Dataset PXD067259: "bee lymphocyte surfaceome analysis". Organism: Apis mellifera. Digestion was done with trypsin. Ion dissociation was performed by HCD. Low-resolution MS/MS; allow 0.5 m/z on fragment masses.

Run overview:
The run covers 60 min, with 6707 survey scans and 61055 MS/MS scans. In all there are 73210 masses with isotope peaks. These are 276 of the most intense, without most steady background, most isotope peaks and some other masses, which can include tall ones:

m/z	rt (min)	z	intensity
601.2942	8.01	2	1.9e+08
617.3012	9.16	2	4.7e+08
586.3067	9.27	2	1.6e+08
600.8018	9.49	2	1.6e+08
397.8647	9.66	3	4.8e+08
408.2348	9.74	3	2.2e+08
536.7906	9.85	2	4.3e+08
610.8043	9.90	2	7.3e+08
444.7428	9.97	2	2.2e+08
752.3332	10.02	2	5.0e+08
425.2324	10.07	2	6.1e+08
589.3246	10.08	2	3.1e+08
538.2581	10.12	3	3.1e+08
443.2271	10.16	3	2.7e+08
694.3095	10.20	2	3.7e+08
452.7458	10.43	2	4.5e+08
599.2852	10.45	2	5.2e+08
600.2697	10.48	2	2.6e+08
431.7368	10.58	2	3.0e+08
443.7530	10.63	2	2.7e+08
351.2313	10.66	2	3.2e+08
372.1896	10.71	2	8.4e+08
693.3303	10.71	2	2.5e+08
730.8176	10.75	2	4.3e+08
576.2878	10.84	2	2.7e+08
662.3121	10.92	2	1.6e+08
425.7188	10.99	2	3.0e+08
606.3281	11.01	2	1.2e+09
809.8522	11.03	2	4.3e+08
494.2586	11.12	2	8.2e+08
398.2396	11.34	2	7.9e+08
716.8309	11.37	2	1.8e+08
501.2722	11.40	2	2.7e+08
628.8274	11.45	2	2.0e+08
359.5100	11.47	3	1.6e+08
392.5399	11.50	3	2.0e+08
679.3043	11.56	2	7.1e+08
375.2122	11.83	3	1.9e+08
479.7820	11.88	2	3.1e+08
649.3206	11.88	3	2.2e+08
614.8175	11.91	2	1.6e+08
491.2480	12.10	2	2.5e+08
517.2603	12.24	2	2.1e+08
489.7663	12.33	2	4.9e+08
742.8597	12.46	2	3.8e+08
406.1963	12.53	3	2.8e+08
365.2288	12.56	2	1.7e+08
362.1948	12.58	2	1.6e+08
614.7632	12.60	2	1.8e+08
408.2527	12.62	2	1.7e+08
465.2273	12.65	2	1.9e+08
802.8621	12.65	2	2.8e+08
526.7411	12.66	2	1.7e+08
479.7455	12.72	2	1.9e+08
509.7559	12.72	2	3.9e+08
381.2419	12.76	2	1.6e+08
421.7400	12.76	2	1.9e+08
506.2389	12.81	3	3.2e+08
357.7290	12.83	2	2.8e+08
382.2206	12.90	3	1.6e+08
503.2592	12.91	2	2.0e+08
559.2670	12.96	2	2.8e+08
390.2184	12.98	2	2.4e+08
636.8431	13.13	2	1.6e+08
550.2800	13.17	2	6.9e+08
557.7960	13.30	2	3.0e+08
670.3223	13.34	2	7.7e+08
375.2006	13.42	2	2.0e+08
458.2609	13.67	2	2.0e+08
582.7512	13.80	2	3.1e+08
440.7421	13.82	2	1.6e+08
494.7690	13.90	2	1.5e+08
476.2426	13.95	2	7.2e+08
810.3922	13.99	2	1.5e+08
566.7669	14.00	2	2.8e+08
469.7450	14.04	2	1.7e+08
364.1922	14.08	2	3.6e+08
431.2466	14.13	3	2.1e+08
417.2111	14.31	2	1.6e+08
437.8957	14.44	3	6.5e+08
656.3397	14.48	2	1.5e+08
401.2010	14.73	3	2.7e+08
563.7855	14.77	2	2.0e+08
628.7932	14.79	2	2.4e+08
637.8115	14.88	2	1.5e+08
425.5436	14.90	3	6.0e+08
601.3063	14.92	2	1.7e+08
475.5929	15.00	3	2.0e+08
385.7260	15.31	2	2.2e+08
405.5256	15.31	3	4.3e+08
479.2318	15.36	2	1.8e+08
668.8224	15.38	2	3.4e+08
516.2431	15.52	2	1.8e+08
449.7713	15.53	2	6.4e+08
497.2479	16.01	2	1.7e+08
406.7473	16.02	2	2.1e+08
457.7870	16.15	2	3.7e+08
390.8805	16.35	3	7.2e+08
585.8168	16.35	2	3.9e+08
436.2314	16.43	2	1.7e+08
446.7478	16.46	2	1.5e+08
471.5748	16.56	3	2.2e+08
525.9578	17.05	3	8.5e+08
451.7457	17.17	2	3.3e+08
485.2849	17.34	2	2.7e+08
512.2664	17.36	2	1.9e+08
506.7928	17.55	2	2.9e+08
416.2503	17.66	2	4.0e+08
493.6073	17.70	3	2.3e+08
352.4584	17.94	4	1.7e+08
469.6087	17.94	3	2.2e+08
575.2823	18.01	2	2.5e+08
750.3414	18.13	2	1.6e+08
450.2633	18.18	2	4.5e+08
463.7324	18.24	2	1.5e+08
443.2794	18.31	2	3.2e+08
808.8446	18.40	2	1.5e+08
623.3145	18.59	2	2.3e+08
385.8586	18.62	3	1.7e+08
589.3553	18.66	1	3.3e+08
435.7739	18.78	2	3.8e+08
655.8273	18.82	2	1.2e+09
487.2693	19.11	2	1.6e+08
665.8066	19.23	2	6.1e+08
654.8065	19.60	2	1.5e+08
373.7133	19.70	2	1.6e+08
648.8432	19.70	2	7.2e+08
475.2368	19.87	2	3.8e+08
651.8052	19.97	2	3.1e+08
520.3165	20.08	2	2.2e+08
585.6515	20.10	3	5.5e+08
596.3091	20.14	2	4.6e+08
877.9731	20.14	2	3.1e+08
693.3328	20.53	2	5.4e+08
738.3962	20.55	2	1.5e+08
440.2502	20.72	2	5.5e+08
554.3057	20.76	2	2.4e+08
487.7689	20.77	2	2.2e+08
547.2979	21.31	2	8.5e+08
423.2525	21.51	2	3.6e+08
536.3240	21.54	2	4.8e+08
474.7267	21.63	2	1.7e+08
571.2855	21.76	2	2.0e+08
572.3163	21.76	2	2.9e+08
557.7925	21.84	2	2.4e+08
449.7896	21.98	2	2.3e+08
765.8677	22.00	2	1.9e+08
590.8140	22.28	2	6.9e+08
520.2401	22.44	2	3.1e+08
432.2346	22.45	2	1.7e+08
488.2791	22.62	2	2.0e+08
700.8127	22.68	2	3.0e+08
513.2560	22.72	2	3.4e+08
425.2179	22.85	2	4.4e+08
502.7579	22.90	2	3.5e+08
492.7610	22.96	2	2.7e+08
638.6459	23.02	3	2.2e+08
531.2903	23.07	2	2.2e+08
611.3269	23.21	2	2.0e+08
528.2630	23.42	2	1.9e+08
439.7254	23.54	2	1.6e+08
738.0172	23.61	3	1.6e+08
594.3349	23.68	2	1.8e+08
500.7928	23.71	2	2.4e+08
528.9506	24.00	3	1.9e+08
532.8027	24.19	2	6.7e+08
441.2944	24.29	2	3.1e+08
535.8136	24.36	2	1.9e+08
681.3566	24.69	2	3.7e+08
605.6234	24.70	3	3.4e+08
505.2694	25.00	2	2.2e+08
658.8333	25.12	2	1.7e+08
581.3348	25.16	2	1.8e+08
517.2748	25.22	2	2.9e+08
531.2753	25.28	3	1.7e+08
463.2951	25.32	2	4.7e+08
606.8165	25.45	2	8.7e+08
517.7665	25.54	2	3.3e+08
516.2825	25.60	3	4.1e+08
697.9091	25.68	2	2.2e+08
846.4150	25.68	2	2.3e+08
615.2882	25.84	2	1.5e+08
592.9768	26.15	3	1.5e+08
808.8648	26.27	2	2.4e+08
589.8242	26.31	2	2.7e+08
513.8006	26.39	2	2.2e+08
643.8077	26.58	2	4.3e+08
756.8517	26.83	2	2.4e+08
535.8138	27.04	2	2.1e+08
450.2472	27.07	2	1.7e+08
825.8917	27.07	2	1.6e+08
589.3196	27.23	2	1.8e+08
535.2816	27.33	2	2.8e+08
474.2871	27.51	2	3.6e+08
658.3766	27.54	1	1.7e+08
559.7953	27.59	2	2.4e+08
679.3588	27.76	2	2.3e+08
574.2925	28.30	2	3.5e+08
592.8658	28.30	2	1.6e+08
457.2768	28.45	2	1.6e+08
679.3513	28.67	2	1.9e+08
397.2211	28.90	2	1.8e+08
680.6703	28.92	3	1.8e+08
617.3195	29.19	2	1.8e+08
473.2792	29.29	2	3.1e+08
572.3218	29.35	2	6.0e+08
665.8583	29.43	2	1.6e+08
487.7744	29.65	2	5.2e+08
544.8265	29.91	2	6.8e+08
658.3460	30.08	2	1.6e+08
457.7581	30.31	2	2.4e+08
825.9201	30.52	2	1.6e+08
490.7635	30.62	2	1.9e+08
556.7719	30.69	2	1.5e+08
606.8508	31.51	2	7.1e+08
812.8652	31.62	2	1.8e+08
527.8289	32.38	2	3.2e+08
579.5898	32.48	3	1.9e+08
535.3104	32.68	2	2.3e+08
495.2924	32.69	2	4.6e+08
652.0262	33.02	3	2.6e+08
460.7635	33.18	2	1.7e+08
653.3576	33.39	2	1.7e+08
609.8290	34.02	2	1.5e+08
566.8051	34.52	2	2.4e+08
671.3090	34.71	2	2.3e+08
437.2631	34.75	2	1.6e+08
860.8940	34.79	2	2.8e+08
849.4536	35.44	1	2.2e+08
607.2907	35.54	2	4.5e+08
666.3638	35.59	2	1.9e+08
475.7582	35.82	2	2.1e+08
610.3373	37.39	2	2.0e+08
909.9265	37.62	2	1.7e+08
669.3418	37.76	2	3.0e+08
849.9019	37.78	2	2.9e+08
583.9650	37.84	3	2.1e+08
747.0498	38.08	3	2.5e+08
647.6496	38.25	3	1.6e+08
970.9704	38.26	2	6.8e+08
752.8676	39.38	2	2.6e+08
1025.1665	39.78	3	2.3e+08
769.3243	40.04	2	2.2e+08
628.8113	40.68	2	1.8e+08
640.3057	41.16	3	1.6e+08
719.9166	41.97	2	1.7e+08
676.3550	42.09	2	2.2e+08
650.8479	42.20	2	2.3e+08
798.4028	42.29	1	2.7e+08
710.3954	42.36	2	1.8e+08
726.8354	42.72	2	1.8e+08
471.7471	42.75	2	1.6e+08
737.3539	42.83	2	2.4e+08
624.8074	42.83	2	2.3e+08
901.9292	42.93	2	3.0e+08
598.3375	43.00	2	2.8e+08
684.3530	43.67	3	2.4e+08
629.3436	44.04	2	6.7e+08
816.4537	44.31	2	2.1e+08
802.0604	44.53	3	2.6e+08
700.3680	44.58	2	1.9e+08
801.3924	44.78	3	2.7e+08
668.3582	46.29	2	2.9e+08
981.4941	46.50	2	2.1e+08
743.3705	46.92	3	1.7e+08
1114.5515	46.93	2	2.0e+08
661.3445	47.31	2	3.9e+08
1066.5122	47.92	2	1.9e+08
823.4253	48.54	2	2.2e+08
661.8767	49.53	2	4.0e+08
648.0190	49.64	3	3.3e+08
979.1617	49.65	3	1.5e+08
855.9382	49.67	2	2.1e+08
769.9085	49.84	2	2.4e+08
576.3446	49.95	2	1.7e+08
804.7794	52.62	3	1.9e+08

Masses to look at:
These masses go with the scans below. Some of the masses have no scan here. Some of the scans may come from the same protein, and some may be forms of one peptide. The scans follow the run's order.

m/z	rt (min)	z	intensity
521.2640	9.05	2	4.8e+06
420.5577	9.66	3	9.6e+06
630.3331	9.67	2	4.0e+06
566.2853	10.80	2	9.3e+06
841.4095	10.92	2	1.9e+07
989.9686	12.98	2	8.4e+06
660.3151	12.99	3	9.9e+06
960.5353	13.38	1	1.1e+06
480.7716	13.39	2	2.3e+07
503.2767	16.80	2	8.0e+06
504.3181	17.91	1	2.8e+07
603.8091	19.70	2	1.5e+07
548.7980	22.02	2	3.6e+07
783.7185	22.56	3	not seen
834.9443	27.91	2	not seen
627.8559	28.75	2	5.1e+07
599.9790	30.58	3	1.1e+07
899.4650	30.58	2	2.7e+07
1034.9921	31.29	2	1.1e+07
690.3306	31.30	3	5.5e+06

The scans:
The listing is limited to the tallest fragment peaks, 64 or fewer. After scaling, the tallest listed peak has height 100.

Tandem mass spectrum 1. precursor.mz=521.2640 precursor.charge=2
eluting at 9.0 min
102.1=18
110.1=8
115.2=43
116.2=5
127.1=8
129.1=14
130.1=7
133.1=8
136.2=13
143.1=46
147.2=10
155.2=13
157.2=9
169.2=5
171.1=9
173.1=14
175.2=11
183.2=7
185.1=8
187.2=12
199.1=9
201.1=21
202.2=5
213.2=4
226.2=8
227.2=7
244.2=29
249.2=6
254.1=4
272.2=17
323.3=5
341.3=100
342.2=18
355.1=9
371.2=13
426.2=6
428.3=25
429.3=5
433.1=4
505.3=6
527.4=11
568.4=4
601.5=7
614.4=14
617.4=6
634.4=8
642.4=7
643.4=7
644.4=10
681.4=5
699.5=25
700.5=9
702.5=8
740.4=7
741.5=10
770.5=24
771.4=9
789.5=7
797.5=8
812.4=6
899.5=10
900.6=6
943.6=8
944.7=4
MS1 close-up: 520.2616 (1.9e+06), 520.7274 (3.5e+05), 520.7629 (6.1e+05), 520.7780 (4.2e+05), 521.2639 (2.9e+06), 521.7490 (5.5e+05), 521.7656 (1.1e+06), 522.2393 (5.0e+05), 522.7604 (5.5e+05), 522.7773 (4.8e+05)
Peptide matches:
- AAEAGDVSPPK (high, 99%)
Source protein: Uncharacterized protein LOC727239 (LOC727239, A0A7M7ML58)
Ion assignments:
115.2: a2
129.1: y1-18
143.1: b2
147.2: y1
226.2: y2-18
244.2: y2 or a3
254.1: b3-18
272.2: b3
323.3: y3-18
341.3: y3
428.3: y4
429.3: y4 isotope
527.4: y5
614.4: b7
642.4: y6
681.4: y7-18
699.5: y7
700.5: y7 isotope
770.5: y8
771.4: y8 isotope
899.5: y9
900.6: y9 isotope

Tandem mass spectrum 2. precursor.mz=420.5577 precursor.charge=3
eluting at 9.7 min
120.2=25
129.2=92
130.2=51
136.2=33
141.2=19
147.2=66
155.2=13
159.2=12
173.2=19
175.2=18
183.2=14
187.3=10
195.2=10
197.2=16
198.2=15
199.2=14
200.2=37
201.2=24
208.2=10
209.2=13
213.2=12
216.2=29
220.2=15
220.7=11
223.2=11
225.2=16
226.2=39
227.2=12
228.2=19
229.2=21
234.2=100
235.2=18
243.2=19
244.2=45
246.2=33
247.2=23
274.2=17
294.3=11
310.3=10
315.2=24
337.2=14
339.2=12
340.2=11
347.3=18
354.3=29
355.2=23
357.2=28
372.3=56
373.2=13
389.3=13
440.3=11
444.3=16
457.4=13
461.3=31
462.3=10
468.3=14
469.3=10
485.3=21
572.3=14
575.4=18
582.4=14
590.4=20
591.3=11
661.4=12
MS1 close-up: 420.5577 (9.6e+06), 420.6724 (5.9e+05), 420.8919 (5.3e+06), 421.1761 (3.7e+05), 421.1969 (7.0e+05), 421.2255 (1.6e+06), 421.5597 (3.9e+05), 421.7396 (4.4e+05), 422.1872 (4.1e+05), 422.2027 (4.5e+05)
Peptide matches:
- KNEINAENISK (high, 99%)
Source protein: Uncharacterized protein LOC727239 (LOC727239, A0A7M7ML58)
Ion assignments:
129.2: y1-18
147.2: y1
216.2: y2-18
225.2: b2-18
226.2: b2-17
234.2: y2
243.2: b2
347.3: y3
372.3: b3
373.2: b3 isotope
444.3: y4-17
457.4: b8^2 or a4
461.3: y4
462.3: y4 isotope
468.3: b4-17
485.3: b4
590.4: y5
661.4: y6

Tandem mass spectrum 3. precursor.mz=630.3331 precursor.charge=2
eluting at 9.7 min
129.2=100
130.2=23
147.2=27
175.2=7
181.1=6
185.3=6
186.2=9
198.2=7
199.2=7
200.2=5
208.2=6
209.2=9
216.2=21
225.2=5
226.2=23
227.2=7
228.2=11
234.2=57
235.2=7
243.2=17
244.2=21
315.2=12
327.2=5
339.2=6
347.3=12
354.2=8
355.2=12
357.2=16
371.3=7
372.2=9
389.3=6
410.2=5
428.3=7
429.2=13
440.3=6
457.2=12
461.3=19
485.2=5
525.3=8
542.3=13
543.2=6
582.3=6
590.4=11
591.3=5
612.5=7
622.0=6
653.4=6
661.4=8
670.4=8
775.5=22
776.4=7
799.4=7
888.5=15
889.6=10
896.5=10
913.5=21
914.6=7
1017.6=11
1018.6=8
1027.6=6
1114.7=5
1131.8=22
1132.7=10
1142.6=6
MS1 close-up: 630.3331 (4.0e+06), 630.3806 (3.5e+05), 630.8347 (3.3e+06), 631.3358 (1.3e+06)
Same neutral mass as scan 2, in a different charge state and at about the same time. The peaks in common include scan 2's b3, b4, y1, y2, y3, y4, y5 and y6.
Peptide matches:
- KNEINAENISK (high, 99%)
Source protein: Uncharacterized protein LOC727239 (LOC727239, A0A7M7ML58)
Ion assignments:
129.2: y1-18
147.2: y1
216.2: y2-18
225.2: b2-18
226.2: b2-17
234.2: y2
243.2: b2
347.3: y3
354.2: b3-18
355.2: b3-17
372.2: b3
461.3: y4
485.2: b4
582.3: b5-17
590.4: y5
591.3: y5 isotope
653.4: b6-17
661.4: y6
670.4: b6
775.5: y7
776.4: y7 isotope
799.4: b7
888.5: y8
889.6: y8 isotope
896.5: b8-17
913.5: b8
914.6: b8 isotope
1017.6: y9
1018.6: y9 isotope
1114.7: y10-17
1131.8: y10
1132.7: y10 isotope

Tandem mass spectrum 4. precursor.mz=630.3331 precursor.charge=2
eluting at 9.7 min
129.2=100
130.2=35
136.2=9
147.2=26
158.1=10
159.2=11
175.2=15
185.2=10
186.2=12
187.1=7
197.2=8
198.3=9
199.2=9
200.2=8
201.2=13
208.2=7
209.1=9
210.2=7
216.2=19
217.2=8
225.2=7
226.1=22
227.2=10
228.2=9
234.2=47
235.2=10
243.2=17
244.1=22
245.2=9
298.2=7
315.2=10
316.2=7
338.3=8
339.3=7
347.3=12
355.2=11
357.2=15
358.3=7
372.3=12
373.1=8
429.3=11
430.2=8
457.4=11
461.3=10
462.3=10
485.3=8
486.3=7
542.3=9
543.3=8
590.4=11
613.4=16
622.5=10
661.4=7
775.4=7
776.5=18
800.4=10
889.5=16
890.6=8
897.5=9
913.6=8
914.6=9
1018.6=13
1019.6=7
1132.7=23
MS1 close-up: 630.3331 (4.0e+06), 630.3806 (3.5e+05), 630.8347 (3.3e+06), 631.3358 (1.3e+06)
The same precursor as scan 3 and at about the same time. Shared peaks include scan 3's b8, y1, y2, y3, y4, y5, y6 and y7.
Peptide matches:
- KNEINAENISK (high, 99%)
Source protein: Uncharacterized protein LOC727239 (LOC727239, A0A7M7ML58)
Ion assignments:
129.2: y1-18
147.2: y1
216.2: y2-18
225.2: b2-18
226.1: b2-17
234.2: y2
243.2: b2
347.3: y3
355.2: b3-17
372.3: b3
457.4: a4
461.3: y4
485.3: b4
590.4: y5
661.4: y6
775.4: y7
913.6: b8

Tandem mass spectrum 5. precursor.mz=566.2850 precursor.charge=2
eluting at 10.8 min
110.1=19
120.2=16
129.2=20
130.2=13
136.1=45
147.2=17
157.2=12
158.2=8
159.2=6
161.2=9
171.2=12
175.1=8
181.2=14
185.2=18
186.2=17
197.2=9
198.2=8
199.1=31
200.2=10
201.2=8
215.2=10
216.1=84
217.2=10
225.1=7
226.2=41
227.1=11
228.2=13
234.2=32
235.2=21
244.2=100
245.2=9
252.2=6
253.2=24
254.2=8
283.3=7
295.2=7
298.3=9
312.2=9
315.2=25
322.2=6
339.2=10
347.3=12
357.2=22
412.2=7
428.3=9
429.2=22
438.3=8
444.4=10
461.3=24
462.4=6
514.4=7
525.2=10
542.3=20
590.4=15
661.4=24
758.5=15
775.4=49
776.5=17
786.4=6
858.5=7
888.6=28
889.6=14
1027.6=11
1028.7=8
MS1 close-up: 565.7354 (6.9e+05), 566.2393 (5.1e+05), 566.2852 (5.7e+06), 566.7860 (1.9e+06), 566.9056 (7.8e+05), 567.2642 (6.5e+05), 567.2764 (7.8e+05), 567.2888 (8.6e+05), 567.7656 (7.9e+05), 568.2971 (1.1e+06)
Against scan 2, the neutral mass is about 128.10 Da lighter. The peaks in common include scan 2's y1, y2, y3, y4, y5 and y6. Shifted by that mass: scan 2's b3 to 244.2 (b2 here), b4 to 357.2 (b3 here).
Peptide matches:
- NEINAENISK (high, 99%)
Source protein: Uncharacterized protein LOC727239 (LOC727239, A0A7M7ML58)
Ion assignments:
129.2: y1-18
147.2: y1
216.1: a2
226.2: b2-18
234.2: y2
244.2: b2
322.2: y6-18^2
339.2: b3-18
347.3: y3
357.2: b3
461.3: y4
462.4: y4 isotope
514.4: a5
525.2: b5-17
542.3: b5
590.4: y5
661.4: y6
758.5: y7-17
775.4: y7
776.5: y7 isotope
888.6: y8
889.6: y8 isotope

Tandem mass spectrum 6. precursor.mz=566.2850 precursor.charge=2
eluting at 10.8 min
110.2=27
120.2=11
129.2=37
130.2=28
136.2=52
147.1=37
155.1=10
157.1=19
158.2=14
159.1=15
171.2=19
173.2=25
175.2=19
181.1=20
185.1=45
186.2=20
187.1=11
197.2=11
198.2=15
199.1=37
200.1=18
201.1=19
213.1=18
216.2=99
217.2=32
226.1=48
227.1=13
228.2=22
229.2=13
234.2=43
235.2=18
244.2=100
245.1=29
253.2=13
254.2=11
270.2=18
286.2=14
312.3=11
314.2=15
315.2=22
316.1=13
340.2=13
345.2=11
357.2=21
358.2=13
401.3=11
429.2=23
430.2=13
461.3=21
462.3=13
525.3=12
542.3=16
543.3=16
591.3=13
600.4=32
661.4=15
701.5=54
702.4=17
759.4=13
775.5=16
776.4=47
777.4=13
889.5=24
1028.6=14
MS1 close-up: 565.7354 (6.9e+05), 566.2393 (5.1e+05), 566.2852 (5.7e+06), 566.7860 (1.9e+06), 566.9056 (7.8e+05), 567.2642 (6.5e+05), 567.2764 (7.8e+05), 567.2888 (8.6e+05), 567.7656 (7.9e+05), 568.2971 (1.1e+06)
The same precursor as scan 5 and at about the same time. Recurring here: that scan's b2, b3, b5, y1, y2, y4, y6 and y7.
Peptide matches:
- NEINAENISK (high, 99%)
Source protein: Uncharacterized protein LOC727239 (LOC727239, A0A7M7ML58)
Ion assignments:
129.2: y1-18
147.1: y1
216.2: a2
226.1: b2-18
234.2: y2
244.2: b2
340.2: b3-17
357.2: b3
461.3: y4
525.3: b5-17
542.3: b5
661.4: y6
775.5: y7

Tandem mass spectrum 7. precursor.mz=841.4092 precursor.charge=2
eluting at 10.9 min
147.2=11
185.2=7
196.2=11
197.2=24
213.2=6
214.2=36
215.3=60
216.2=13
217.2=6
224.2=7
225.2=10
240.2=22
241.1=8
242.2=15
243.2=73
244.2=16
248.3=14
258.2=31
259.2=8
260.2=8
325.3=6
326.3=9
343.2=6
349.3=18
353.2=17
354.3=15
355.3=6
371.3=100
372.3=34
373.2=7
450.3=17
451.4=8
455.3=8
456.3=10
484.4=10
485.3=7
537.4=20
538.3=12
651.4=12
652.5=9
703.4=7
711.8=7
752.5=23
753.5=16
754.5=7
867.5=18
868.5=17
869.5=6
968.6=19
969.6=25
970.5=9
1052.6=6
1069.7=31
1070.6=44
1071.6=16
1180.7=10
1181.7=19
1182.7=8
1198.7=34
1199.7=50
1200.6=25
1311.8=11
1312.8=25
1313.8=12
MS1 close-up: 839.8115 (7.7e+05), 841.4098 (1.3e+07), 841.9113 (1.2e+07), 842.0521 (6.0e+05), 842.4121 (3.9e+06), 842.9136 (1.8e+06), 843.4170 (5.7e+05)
Peptide matches:
- IEQIETTDTNSTTTK (high, 99%)
Source protein: Uncharacterized protein LOC727239 (LOC727239, A0A7M7ML58)
Ion assignments:
147.2: y1
215.3: a2
225.2: b2-18
243.2: b2
248.3: y2
343.2: a3
349.3: y3
353.2: b3-18
371.3: b3
372.3: b3 isotope
450.3: y4
456.3: a4
484.4: b4
537.4: y5
651.4: y6
752.5: y7
867.5: y8
968.6: y9
1052.6: y10-17
1069.7: y10
1180.7: y11-18
1181.7: y11-17
1182.7: y11-17 isotope
1198.7: y11
1311.8: y12

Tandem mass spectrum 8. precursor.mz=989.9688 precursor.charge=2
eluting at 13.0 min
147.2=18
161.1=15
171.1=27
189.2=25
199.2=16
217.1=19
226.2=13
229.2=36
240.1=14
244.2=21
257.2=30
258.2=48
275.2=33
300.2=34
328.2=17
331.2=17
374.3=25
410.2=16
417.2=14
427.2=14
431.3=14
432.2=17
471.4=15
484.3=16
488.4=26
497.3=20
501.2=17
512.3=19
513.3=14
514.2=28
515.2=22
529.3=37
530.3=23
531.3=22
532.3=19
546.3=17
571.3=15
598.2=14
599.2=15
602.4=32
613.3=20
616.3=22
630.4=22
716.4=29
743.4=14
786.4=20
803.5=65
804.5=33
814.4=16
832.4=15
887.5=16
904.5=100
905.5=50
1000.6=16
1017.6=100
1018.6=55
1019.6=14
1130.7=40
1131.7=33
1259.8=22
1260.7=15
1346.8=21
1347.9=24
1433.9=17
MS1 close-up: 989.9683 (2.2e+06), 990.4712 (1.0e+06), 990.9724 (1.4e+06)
Peptide matches:
- TSENNSSEILTSNNNVQK (high, 99%)
Source protein: Uncharacterized protein LOC727239 (LOC727239, A0A7M7ML58)
Ion assignments:
147.2: y1
161.1: a2
171.1: b2-18
189.2: b2
257.2: y2-18
275.2: y2
300.2: b3-18
374.3: y3
432.2: b4
471.4: y4-17
488.4: y4
529.3: b5-17
546.3: b5
602.4: y5
616.3: b6-17
630.4: y11^2
716.4: y6
786.4: y7-17
803.5: y7
804.5: y7 isotope
832.4: b8-17
887.5: y8-17
904.5: y8
905.5: y8 isotope
1000.6: y9-17
1017.6: y9
1018.6: y9 isotope
1130.7: y10
1131.7: y10 isotope
1259.8: y11
1260.7: y11 isotope
1346.8: y12
1433.9: y13

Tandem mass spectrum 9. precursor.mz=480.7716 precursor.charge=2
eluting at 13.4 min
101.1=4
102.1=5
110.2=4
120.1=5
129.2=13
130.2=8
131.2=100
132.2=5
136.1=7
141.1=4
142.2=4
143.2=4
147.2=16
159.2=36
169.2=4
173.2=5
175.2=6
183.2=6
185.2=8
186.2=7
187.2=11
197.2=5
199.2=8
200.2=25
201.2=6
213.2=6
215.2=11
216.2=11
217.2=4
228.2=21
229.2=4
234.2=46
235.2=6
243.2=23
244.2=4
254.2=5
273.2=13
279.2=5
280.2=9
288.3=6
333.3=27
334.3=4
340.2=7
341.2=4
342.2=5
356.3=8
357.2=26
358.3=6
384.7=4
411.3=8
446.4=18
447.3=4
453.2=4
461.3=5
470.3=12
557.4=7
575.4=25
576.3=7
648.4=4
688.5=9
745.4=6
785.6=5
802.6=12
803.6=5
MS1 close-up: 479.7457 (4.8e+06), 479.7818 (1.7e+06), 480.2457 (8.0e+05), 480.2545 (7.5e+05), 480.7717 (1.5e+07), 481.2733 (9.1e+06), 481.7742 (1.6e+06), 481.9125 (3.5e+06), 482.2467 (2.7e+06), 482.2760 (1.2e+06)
Peptide matches:
- SANIEIVSK (high, 99%)
Source protein: Uncharacterized protein LOC727239 (LOC727239, A0A7M7ML58)
Ion assignments:
129.2: y1-18
131.2: a2
141.1: b2-18
147.2: y1
159.2: b2
216.2: y2-18
234.2: y2
273.2: b3
288.3: y5^2
333.3: y3
446.4: y4
447.3: y4 isotope
557.4: y5-18
575.4: y5
576.3: y5 isotope
688.5: y6
785.6: y7-17
802.6: y7
803.6: y7 isotope

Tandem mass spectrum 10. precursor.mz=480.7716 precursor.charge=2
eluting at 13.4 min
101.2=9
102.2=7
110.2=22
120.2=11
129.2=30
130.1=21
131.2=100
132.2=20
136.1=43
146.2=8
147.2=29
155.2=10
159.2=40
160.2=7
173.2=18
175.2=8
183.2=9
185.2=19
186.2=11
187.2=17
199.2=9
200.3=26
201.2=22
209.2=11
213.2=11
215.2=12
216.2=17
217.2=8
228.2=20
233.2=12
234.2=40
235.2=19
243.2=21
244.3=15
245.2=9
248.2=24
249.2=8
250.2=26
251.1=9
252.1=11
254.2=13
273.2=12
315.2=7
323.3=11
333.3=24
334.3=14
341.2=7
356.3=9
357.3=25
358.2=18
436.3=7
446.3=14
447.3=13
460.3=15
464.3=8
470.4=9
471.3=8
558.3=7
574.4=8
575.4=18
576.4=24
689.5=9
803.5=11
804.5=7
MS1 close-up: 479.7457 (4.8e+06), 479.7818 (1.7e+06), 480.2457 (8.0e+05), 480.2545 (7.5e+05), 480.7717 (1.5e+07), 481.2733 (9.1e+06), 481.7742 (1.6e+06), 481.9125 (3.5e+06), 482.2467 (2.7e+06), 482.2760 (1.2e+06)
The same precursor as scan 9 and at about the same time. Recurring here: that scan's b2, b3, y1, y2, y3, y4 and y5.
Peptide matches:
- SANIEIVSK (high, 99%)
Source protein: Uncharacterized protein LOC727239 (LOC727239, A0A7M7ML58)
Ion assignments:
129.2: y1-18
131.2: a2
147.2: y1
159.2: b2
216.2: y2-18
234.2: y2
273.2: b3
315.2: y3-18
333.3: y3
446.3: y4
558.3: y5-17
575.4: y5

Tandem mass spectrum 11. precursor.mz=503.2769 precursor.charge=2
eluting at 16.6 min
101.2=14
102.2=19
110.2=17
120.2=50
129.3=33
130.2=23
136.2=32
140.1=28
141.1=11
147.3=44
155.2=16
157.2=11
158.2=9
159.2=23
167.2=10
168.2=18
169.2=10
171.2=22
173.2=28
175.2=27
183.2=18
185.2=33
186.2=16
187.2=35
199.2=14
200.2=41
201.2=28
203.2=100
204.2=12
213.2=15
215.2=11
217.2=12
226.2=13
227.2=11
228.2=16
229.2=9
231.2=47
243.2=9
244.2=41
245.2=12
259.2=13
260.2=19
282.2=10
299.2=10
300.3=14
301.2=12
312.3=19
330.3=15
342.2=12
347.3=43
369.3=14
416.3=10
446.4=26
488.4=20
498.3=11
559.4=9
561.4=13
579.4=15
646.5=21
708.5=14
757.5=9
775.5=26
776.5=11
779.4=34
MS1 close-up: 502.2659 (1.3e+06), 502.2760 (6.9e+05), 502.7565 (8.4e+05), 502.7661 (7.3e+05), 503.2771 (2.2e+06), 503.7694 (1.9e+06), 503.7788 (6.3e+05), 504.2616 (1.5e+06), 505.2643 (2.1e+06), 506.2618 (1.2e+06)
Peptide matches:
- TEESIVSIK (high, 99%)
Source protein: Uncharacterized protein LOC727239 (LOC727239, A0A7M7ML58)
Ion assignments:
129.3: y1-18
147.3: y1
203.2: a2
213.2: b2-18
231.2: b2
243.2: y2-17
260.2: y2
330.3: y3-17
342.2: b3-18
347.3: y3
446.4: y4
559.4: y5
646.5: y6
757.5: y7-18
775.5: y7
776.5: y7 isotope

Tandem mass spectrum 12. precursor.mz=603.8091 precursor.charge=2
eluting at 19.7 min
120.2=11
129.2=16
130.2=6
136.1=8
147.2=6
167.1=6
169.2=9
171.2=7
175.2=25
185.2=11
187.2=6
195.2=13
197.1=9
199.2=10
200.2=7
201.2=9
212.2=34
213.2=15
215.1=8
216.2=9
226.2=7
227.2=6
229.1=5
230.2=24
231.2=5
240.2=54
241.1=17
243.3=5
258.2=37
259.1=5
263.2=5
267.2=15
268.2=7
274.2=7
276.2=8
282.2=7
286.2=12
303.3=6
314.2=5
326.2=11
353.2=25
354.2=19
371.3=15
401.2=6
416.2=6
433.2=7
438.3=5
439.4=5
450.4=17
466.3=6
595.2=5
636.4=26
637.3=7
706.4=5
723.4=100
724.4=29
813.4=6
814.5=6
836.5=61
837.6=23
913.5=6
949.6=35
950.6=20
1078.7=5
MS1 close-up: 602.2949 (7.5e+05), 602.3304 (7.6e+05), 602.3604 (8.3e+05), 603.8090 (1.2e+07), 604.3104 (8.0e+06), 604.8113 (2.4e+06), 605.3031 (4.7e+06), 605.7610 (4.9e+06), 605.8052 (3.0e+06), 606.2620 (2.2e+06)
Peptide matches:
- QEIISGEFQR (high, 99%)
Source protein: COX assembly mitochondrial protein (727061, A0A7M6UD13)
Ion assignments:
120.2: immonium F
175.2: y1
230.2: a2
240.2: b2-18
258.2: b2
286.2: y2-17
303.3: y2
353.2: b3-18
371.3: b3
433.2: y3-17
450.4: y3
636.4: y5
637.3: y5 isotope
706.4: y6-17
723.4: y6
724.4: y6 isotope
836.5: y7
837.6: y7 isotope
949.6: y8
950.6: y8 isotope
1078.7: y9

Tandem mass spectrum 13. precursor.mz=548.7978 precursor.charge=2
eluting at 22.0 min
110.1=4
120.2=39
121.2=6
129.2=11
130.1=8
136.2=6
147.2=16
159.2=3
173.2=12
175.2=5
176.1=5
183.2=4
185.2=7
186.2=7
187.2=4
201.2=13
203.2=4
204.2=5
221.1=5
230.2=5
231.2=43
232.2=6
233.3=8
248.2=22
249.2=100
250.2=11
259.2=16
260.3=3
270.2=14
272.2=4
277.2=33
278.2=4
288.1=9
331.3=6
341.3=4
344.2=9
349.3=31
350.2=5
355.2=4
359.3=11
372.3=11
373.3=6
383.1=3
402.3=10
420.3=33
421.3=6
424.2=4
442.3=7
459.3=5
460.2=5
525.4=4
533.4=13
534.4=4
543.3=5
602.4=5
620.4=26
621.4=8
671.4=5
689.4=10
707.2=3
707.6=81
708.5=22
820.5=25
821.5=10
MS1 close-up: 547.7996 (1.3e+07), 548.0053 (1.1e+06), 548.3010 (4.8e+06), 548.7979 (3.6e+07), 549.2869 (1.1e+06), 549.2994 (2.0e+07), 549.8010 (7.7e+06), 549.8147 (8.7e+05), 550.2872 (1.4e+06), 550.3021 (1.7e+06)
Peptide matches:
- EFISSIATTK (high, 99%)
Source protein: Uncharacterized protein LOC727239 (LOC727239, A0A7M7ML58)
Ion assignments:
120.2: immonium F
129.2: y1-18
147.2: y1
230.2: y2-18
231.2: y2-17
248.2: y2
249.2: a2
259.2: b2-18
277.2: b2
331.3: y3-18
349.3: y3
350.2: y3 isotope
372.3: b3-18
402.3: y4-18
420.3: y4
421.3: y4 isotope
459.3: b4-18
533.4: y5
534.4: y5 isotope
602.4: y6-18
620.4: y6
621.4: y6 isotope
689.4: y7-18
707.6: y7
708.5: y7 isotope
820.5: y8
821.5: y8 isotope

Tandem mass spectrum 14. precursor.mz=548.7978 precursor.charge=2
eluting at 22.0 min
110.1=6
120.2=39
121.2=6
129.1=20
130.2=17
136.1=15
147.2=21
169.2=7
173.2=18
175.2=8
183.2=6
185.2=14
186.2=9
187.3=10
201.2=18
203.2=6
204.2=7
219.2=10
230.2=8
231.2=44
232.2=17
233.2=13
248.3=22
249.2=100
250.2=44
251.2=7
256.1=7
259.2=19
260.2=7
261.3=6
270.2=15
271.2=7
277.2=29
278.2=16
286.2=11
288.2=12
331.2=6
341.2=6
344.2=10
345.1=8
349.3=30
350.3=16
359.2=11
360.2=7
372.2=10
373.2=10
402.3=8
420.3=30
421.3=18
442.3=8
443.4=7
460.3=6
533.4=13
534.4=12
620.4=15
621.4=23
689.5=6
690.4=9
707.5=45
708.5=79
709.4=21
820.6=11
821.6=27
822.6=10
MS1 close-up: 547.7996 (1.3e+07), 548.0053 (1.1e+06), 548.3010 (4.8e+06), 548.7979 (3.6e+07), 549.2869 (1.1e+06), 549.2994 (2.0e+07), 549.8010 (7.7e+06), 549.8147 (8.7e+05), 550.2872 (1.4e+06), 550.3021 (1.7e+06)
The same precursor as scan 13 and at about the same time. Recurring here: that scan's y1, y2, y3, y4, y5, y6, y7 and y8.
Peptide matches:
- EFISSIATTK (high, 99%)
Source protein: Uncharacterized protein LOC727239 (LOC727239, A0A7M7ML58)
Ion assignments:
120.2: immonium F
129.1: y1-18
147.2: y1
230.2: y2-18
231.2: y2-17
248.3: y2
249.2: a2
259.2: b2-18
277.2: b2
331.2: y3-18
349.3: y3
372.2: b3-18
402.3: y4-18
420.3: y4
460.3: b4-17
533.4: y5
620.4: y6
689.5: y7-18
690.4: y7-17
707.5: y7
820.6: y8

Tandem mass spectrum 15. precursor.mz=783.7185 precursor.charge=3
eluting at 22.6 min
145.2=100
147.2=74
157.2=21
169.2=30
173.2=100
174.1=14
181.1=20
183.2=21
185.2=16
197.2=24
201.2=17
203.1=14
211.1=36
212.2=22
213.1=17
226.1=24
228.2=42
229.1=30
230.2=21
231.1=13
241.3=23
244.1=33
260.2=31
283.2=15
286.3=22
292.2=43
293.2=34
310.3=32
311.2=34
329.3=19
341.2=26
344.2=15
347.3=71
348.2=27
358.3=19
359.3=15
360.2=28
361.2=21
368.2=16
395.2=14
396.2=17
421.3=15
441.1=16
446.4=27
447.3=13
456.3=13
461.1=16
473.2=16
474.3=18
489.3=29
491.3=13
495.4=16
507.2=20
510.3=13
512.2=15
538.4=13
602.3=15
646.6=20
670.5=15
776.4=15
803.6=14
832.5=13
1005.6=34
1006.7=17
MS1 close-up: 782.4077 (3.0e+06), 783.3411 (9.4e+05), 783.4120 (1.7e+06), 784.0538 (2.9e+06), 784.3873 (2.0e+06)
Compared with scan 11, the neutral mass is about 1343.59 Da heavier. The peaks in common include that scan's y1, y2, y3, y4 and y6.
Peptide matches:
- TAINNETENNDKTEESIVSIK (fairly high, 90%)
Source protein: Uncharacterized protein LOC727239 (LOC727239, A0A7M7ML58)
Ion assignments:
145.2: a2
147.2: y1
173.2: b2
260.2: y2
286.3: b3
329.3: y3-18
347.3: y3
446.4: y4
646.6: y6
803.6: y14^2
1005.6: y9
1006.7: y9 isotope

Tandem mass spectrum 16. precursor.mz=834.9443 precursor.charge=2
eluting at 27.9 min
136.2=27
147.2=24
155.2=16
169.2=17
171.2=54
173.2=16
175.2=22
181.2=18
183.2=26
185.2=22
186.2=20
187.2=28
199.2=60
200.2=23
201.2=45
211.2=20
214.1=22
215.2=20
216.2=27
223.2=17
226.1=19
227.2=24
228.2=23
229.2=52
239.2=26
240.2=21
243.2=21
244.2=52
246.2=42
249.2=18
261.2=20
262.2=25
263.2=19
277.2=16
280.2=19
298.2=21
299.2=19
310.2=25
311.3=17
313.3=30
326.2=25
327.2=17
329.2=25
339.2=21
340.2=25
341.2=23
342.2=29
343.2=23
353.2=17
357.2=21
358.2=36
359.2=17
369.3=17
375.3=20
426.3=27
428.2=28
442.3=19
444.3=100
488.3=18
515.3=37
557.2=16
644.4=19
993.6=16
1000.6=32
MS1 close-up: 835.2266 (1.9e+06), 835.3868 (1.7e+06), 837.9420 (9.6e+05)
Peptide matches:
- VVNENIENLEAPTVK (high, 99%)
Source protein: Uncharacterized protein LOC727239 (LOC727239, A0A7M7ML58)
Ion assignments:
147.2: y1
171.2: a2
181.2: b2-18
199.2: b2
229.2: y2-17
246.2: y2
313.3: b3
329.2: y3-18
426.3: y4-18
442.3: b4
444.3: y4
515.3: y5
644.4: y6
1000.6: y9

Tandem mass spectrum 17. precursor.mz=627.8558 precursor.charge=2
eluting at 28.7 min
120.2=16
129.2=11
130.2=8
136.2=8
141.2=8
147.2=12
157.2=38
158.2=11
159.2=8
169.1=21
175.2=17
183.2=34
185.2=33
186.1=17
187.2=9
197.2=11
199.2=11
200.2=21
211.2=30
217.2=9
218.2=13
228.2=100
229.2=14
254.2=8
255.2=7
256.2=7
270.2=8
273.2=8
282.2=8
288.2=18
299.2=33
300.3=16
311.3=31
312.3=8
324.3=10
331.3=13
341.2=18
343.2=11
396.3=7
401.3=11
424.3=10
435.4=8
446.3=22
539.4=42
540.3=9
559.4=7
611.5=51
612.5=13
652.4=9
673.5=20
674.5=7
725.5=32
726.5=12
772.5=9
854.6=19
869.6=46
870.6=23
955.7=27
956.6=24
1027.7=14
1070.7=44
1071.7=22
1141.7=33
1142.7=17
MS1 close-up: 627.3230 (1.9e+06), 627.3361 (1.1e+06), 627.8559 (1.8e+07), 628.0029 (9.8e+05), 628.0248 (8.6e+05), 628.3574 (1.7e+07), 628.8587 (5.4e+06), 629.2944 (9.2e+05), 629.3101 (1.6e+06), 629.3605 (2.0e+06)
Peptide matches:
- LNASPVNIDIAK (high, 99%)
Source protein: Uncharacterized protein LOC727239 (LOC727239, A0A7M7ML58)
Ion assignments:
129.2: y1-18
147.2: y1
200.2: a2 or y2-18
211.2: b2-17
218.2: y2
228.2: b2
282.2: b3-17
299.2: b3
331.3: y3
435.4: y8^2
446.3: y4
559.4: y5
673.5: y6
674.5: y6 isotope
772.5: y7
869.6: y8
870.6: y8 isotope
956.6: y9
1027.7: y10
1141.7: y11
1142.7: y11 isotope

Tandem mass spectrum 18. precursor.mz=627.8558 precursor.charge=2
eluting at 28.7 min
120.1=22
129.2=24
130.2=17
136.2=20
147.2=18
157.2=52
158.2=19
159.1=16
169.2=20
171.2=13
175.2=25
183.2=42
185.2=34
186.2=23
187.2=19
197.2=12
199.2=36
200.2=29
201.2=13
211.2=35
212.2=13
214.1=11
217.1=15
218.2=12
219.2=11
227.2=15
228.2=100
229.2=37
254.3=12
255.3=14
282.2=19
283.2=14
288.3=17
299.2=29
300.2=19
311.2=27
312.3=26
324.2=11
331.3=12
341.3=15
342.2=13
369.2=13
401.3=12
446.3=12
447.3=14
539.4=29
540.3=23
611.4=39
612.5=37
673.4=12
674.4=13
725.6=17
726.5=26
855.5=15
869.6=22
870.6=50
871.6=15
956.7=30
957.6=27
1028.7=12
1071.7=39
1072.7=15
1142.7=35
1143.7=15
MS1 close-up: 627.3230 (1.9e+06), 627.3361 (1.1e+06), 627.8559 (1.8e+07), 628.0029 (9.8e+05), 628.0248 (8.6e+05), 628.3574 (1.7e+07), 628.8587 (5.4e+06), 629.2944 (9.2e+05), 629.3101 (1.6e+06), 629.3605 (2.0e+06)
Same precursor as scan 17 and at about the same time. Recurring here: that scan's b2, b3, y1, y3, y4, y6, y8 and y9.
Peptide matches:
- LNASPVNIDIAK (high, 99%)
Source protein: Uncharacterized protein LOC727239 (LOC727239, A0A7M7ML58)
Ion assignments:
129.2: y1-18
147.2: y1
211.2: b2-17
228.2: b2
282.2: b3-17
299.2: b3
331.3: y3
369.2: b4-17
446.3: y4
673.4: y6
869.6: y8
956.7: y9

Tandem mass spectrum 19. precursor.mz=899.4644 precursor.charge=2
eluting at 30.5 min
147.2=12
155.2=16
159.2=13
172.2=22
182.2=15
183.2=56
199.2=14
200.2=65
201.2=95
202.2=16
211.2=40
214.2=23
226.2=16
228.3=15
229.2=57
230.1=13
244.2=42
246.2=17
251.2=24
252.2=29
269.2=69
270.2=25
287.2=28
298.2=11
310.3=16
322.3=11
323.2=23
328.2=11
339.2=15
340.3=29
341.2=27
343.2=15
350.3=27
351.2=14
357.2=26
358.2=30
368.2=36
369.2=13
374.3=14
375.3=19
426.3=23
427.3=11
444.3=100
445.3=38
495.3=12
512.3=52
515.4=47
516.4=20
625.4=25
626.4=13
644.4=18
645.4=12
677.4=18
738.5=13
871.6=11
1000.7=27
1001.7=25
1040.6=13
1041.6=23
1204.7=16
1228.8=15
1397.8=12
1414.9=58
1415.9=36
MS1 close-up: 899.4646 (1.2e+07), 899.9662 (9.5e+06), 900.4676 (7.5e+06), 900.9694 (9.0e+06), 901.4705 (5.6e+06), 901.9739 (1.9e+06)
Compared with scan 16, the neutral mass is about 129.04 Da heavier. The peaks in common include scan 16's y1, y2, y4, y5, y6 and y9. Shifted by that mass: that scan's b2 to 328.2 (b3 here).
Peptide matches:
- EVVNENIENLEAPTVK (high, 99%)
Source protein: Uncharacterized protein LOC727239 (LOC727239, A0A7M7ML58)
Ion assignments:
147.2: y1
201.2: a2
211.2: b2-18
228.3: y2-18
229.2: b2
246.2: y2
310.3: b3-18
328.2: b3
426.3: y4-18
444.3: y4
445.3: y4 isotope
515.4: y5
516.4: y5 isotope
644.4: y6
871.6: y8
1000.7: y9
1041.6: b9

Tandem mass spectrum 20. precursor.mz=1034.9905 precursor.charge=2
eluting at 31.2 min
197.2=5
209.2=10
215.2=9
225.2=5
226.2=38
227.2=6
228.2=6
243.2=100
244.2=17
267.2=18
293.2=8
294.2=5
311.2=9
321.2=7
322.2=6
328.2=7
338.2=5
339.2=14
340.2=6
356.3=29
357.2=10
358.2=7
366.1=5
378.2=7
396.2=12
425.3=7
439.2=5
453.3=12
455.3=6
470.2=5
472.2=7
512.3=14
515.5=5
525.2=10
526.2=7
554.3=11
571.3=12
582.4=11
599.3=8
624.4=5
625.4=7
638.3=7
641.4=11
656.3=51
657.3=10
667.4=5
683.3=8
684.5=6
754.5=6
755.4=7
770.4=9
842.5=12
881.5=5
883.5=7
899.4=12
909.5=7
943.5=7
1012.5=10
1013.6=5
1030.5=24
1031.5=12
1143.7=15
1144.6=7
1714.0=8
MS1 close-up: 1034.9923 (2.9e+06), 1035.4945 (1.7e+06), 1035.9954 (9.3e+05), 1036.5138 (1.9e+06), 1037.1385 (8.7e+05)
Peptide matches:
- NQINENNVISTSVHEEEI (high, 99%)
Source protein: Uncharacterized protein LOC727239 (LOC727239, A0A7M7ML58)
Ion assignments:
215.2: a2
225.2: b2-18
226.2: b2-17
243.2: b2
328.2: a3
338.2: b3-18
339.2: b3-17
356.3: b3
357.2: b3 isotope
453.3: b4-17
470.2: b4
571.3: a5
582.4: b5-17
599.3: b5
638.3: y5-18
656.3: y5
657.3: y5 isotope
755.4: y6
842.5: y7
909.5: b8-17
943.5: y8
1012.5: y9-18
1013.6: y9-18 isotope
1030.5: y9
1031.5: y9 isotope
1143.7: y10
1144.6: y10 isotope
1714.0: y15

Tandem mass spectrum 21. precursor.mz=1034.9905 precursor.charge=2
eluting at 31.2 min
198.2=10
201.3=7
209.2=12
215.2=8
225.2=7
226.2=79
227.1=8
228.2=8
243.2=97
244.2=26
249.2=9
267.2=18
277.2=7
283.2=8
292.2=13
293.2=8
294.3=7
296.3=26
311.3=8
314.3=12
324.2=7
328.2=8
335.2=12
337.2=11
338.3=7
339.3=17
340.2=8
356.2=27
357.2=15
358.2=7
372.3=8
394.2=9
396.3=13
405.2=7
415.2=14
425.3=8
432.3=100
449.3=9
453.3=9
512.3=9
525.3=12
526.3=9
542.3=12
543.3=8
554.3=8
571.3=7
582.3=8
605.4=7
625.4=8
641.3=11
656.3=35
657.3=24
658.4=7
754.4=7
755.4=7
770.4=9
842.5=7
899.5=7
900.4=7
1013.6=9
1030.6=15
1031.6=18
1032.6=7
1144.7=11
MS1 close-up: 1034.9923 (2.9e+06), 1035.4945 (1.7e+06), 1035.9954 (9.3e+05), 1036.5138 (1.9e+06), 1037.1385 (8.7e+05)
The same precursor as scan 20 and at about the same time. Recurring here: scan 20's b2, b3, y5, y6, y7 and y9.
Peptide matches:
- NQINENNVISTSVHEEEI (fairly high, 90%)
Source protein: Uncharacterized protein LOC727239 (LOC727239, A0A7M7ML58)
Ion assignments:
215.2: a2
225.2: b2-18
226.2: b2-17
243.2: b2
328.2: a3
339.3: b3-17
356.2: b3
372.3: y3-18
453.3: b4-17
571.3: a5
582.3: b5-17
656.3: y5
755.4: y6
842.5: y7
1030.6: y9

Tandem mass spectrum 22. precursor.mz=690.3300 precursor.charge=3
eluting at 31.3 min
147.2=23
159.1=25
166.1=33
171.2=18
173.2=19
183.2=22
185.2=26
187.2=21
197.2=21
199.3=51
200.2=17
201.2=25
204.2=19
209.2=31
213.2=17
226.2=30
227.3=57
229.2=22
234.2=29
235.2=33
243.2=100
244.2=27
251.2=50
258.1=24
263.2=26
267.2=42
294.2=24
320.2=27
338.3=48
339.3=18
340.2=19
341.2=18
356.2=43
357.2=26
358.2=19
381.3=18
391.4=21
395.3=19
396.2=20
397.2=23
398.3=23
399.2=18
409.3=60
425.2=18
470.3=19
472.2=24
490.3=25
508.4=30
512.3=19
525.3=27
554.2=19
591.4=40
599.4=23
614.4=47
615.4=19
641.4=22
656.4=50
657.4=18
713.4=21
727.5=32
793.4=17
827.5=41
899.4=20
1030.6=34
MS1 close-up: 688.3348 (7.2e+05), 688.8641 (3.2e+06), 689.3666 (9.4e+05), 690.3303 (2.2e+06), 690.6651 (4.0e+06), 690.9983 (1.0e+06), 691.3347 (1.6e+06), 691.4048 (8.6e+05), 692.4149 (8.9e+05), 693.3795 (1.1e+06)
The same neutral mass as scan 20, in a different charge state and at about the same time. Recurring here: that scan's b2, b3, b4, b5, y5 and y9.
Peptide matches:
- NQINENNVISTSVHEEEI (high, 99%)
Source protein: Uncharacterized protein LOC727239 (LOC727239, A0A7M7ML58)
Ion assignments:
226.2: b2-17
243.2: b2
338.3: b3-18
356.2: b3
470.3: b4
599.4: b5
614.4: b11^2
656.4: y5
657.4: y5 isotope
713.4: b6
827.5: b7
1030.6: y9

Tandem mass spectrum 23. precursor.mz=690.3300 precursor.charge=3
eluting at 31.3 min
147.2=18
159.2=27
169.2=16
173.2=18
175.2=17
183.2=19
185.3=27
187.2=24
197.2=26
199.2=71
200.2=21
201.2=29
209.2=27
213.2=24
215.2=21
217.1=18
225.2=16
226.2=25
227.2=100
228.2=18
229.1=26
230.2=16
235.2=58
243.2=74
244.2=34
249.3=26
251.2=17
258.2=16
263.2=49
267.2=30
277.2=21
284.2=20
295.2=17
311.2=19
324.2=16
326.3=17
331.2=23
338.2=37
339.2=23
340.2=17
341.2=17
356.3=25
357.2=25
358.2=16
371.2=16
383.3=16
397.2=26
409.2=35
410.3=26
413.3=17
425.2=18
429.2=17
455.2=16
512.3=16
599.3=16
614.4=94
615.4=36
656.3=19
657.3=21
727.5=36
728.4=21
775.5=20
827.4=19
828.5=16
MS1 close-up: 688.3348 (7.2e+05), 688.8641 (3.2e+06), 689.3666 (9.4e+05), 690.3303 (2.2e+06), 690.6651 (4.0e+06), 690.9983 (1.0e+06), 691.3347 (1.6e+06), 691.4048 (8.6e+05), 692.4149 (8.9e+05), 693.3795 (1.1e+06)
Same precursor as scan 22 and at about the same time. Shared peaks include that scan's b2, b3, b5, b7, b11^2 and y5.
Peptide matches:
- NQINENNVISTSVHEEEI (fairly high, 90%)
Source protein: Uncharacterized protein LOC727239 (LOC727239, A0A7M7ML58)
Ion assignments:
215.2: a2
243.2: b2
338.2: b3-18
356.3: b3
599.3: b5
614.4: b11^2
656.3: y5
827.4: b7

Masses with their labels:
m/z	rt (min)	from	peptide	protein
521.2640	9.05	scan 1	AAEAGDVSPPK	Uncharacterized protein LOC727239 (A0A7M7ML58)
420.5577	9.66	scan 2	KNEINAENISK	Uncharacterized protein LOC727239 (A0A7M7ML58)
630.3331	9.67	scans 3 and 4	KNEINAENISK	Uncharacterized protein LOC727239 (A0A7M7ML58)
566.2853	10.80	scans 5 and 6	NEINAENISK	Uncharacterized protein LOC727239 (A0A7M7ML58)
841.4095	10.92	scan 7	IEQIETTDTNSTTTK	Uncharacterized protein LOC727239 (A0A7M7ML58)
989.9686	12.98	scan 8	TSENNSSEILTSNNNVQK	Uncharacterized protein LOC727239 (A0A7M7ML58)
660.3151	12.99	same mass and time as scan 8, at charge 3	TSENNSSEILTSNNNVQK	Uncharacterized protein LOC727239 (A0A7M7ML58)
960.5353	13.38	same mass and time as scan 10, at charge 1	SANIEIVSK	Uncharacterized protein LOC727239 (A0A7M7ML58)
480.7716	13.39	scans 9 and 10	SANIEIVSK	Uncharacterized protein LOC727239 (A0A7M7ML58)
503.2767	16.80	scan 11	TEESIVSIK	Uncharacterized protein LOC727239 (A0A7M7ML58)
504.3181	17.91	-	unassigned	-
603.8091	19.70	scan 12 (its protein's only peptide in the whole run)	QEIISGEFQR	COX assembly mitochondrial protein (A0A7M6UD13) (rests on one peptide)
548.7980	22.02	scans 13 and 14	EFISSIATTK	Uncharacterized protein LOC727239 (A0A7M7ML58)
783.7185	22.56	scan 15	TAINNETENNDKTEESIVSIK	Uncharacterized protein LOC727239 (A0A7M7ML58)
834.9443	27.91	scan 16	VVNENIENLEAPTVK	Uncharacterized protein LOC727239 (A0A7M7ML58)
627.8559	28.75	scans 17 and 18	LNASPVNIDIAK	Uncharacterized protein LOC727239 (A0A7M7ML58)
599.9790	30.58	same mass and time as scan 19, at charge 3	EVVNENIENLEAPTVK	Uncharacterized protein LOC727239 (A0A7M7ML58)
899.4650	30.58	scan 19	EVVNENIENLEAPTVK	Uncharacterized protein LOC727239 (A0A7M7ML58)
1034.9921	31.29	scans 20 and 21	NQINENNVISTSVHEEEI	Uncharacterized protein LOC727239 (A0A7M7ML58)
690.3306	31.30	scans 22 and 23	NQINENNVISTSVHEEEI	Uncharacterized protein LOC727239 (A0A7M7ML58)

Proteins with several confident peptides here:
- Scans 1, 2, 3, 4, 5, 6, 7, 8, 9, 10, 11, 13, 14, 15, 16, 17, 18, 19, 20, 21, 22 and 23: 13 peptides of Uncharacterized protein LOC727239 (LOC727239, A0A7M7ML58). These scans cover residues 18-28, 57-71, 110-121, 159-174, 177-185, 218-238, 261-271, 364-373, 379-396 and 435-452 of its 452 residues.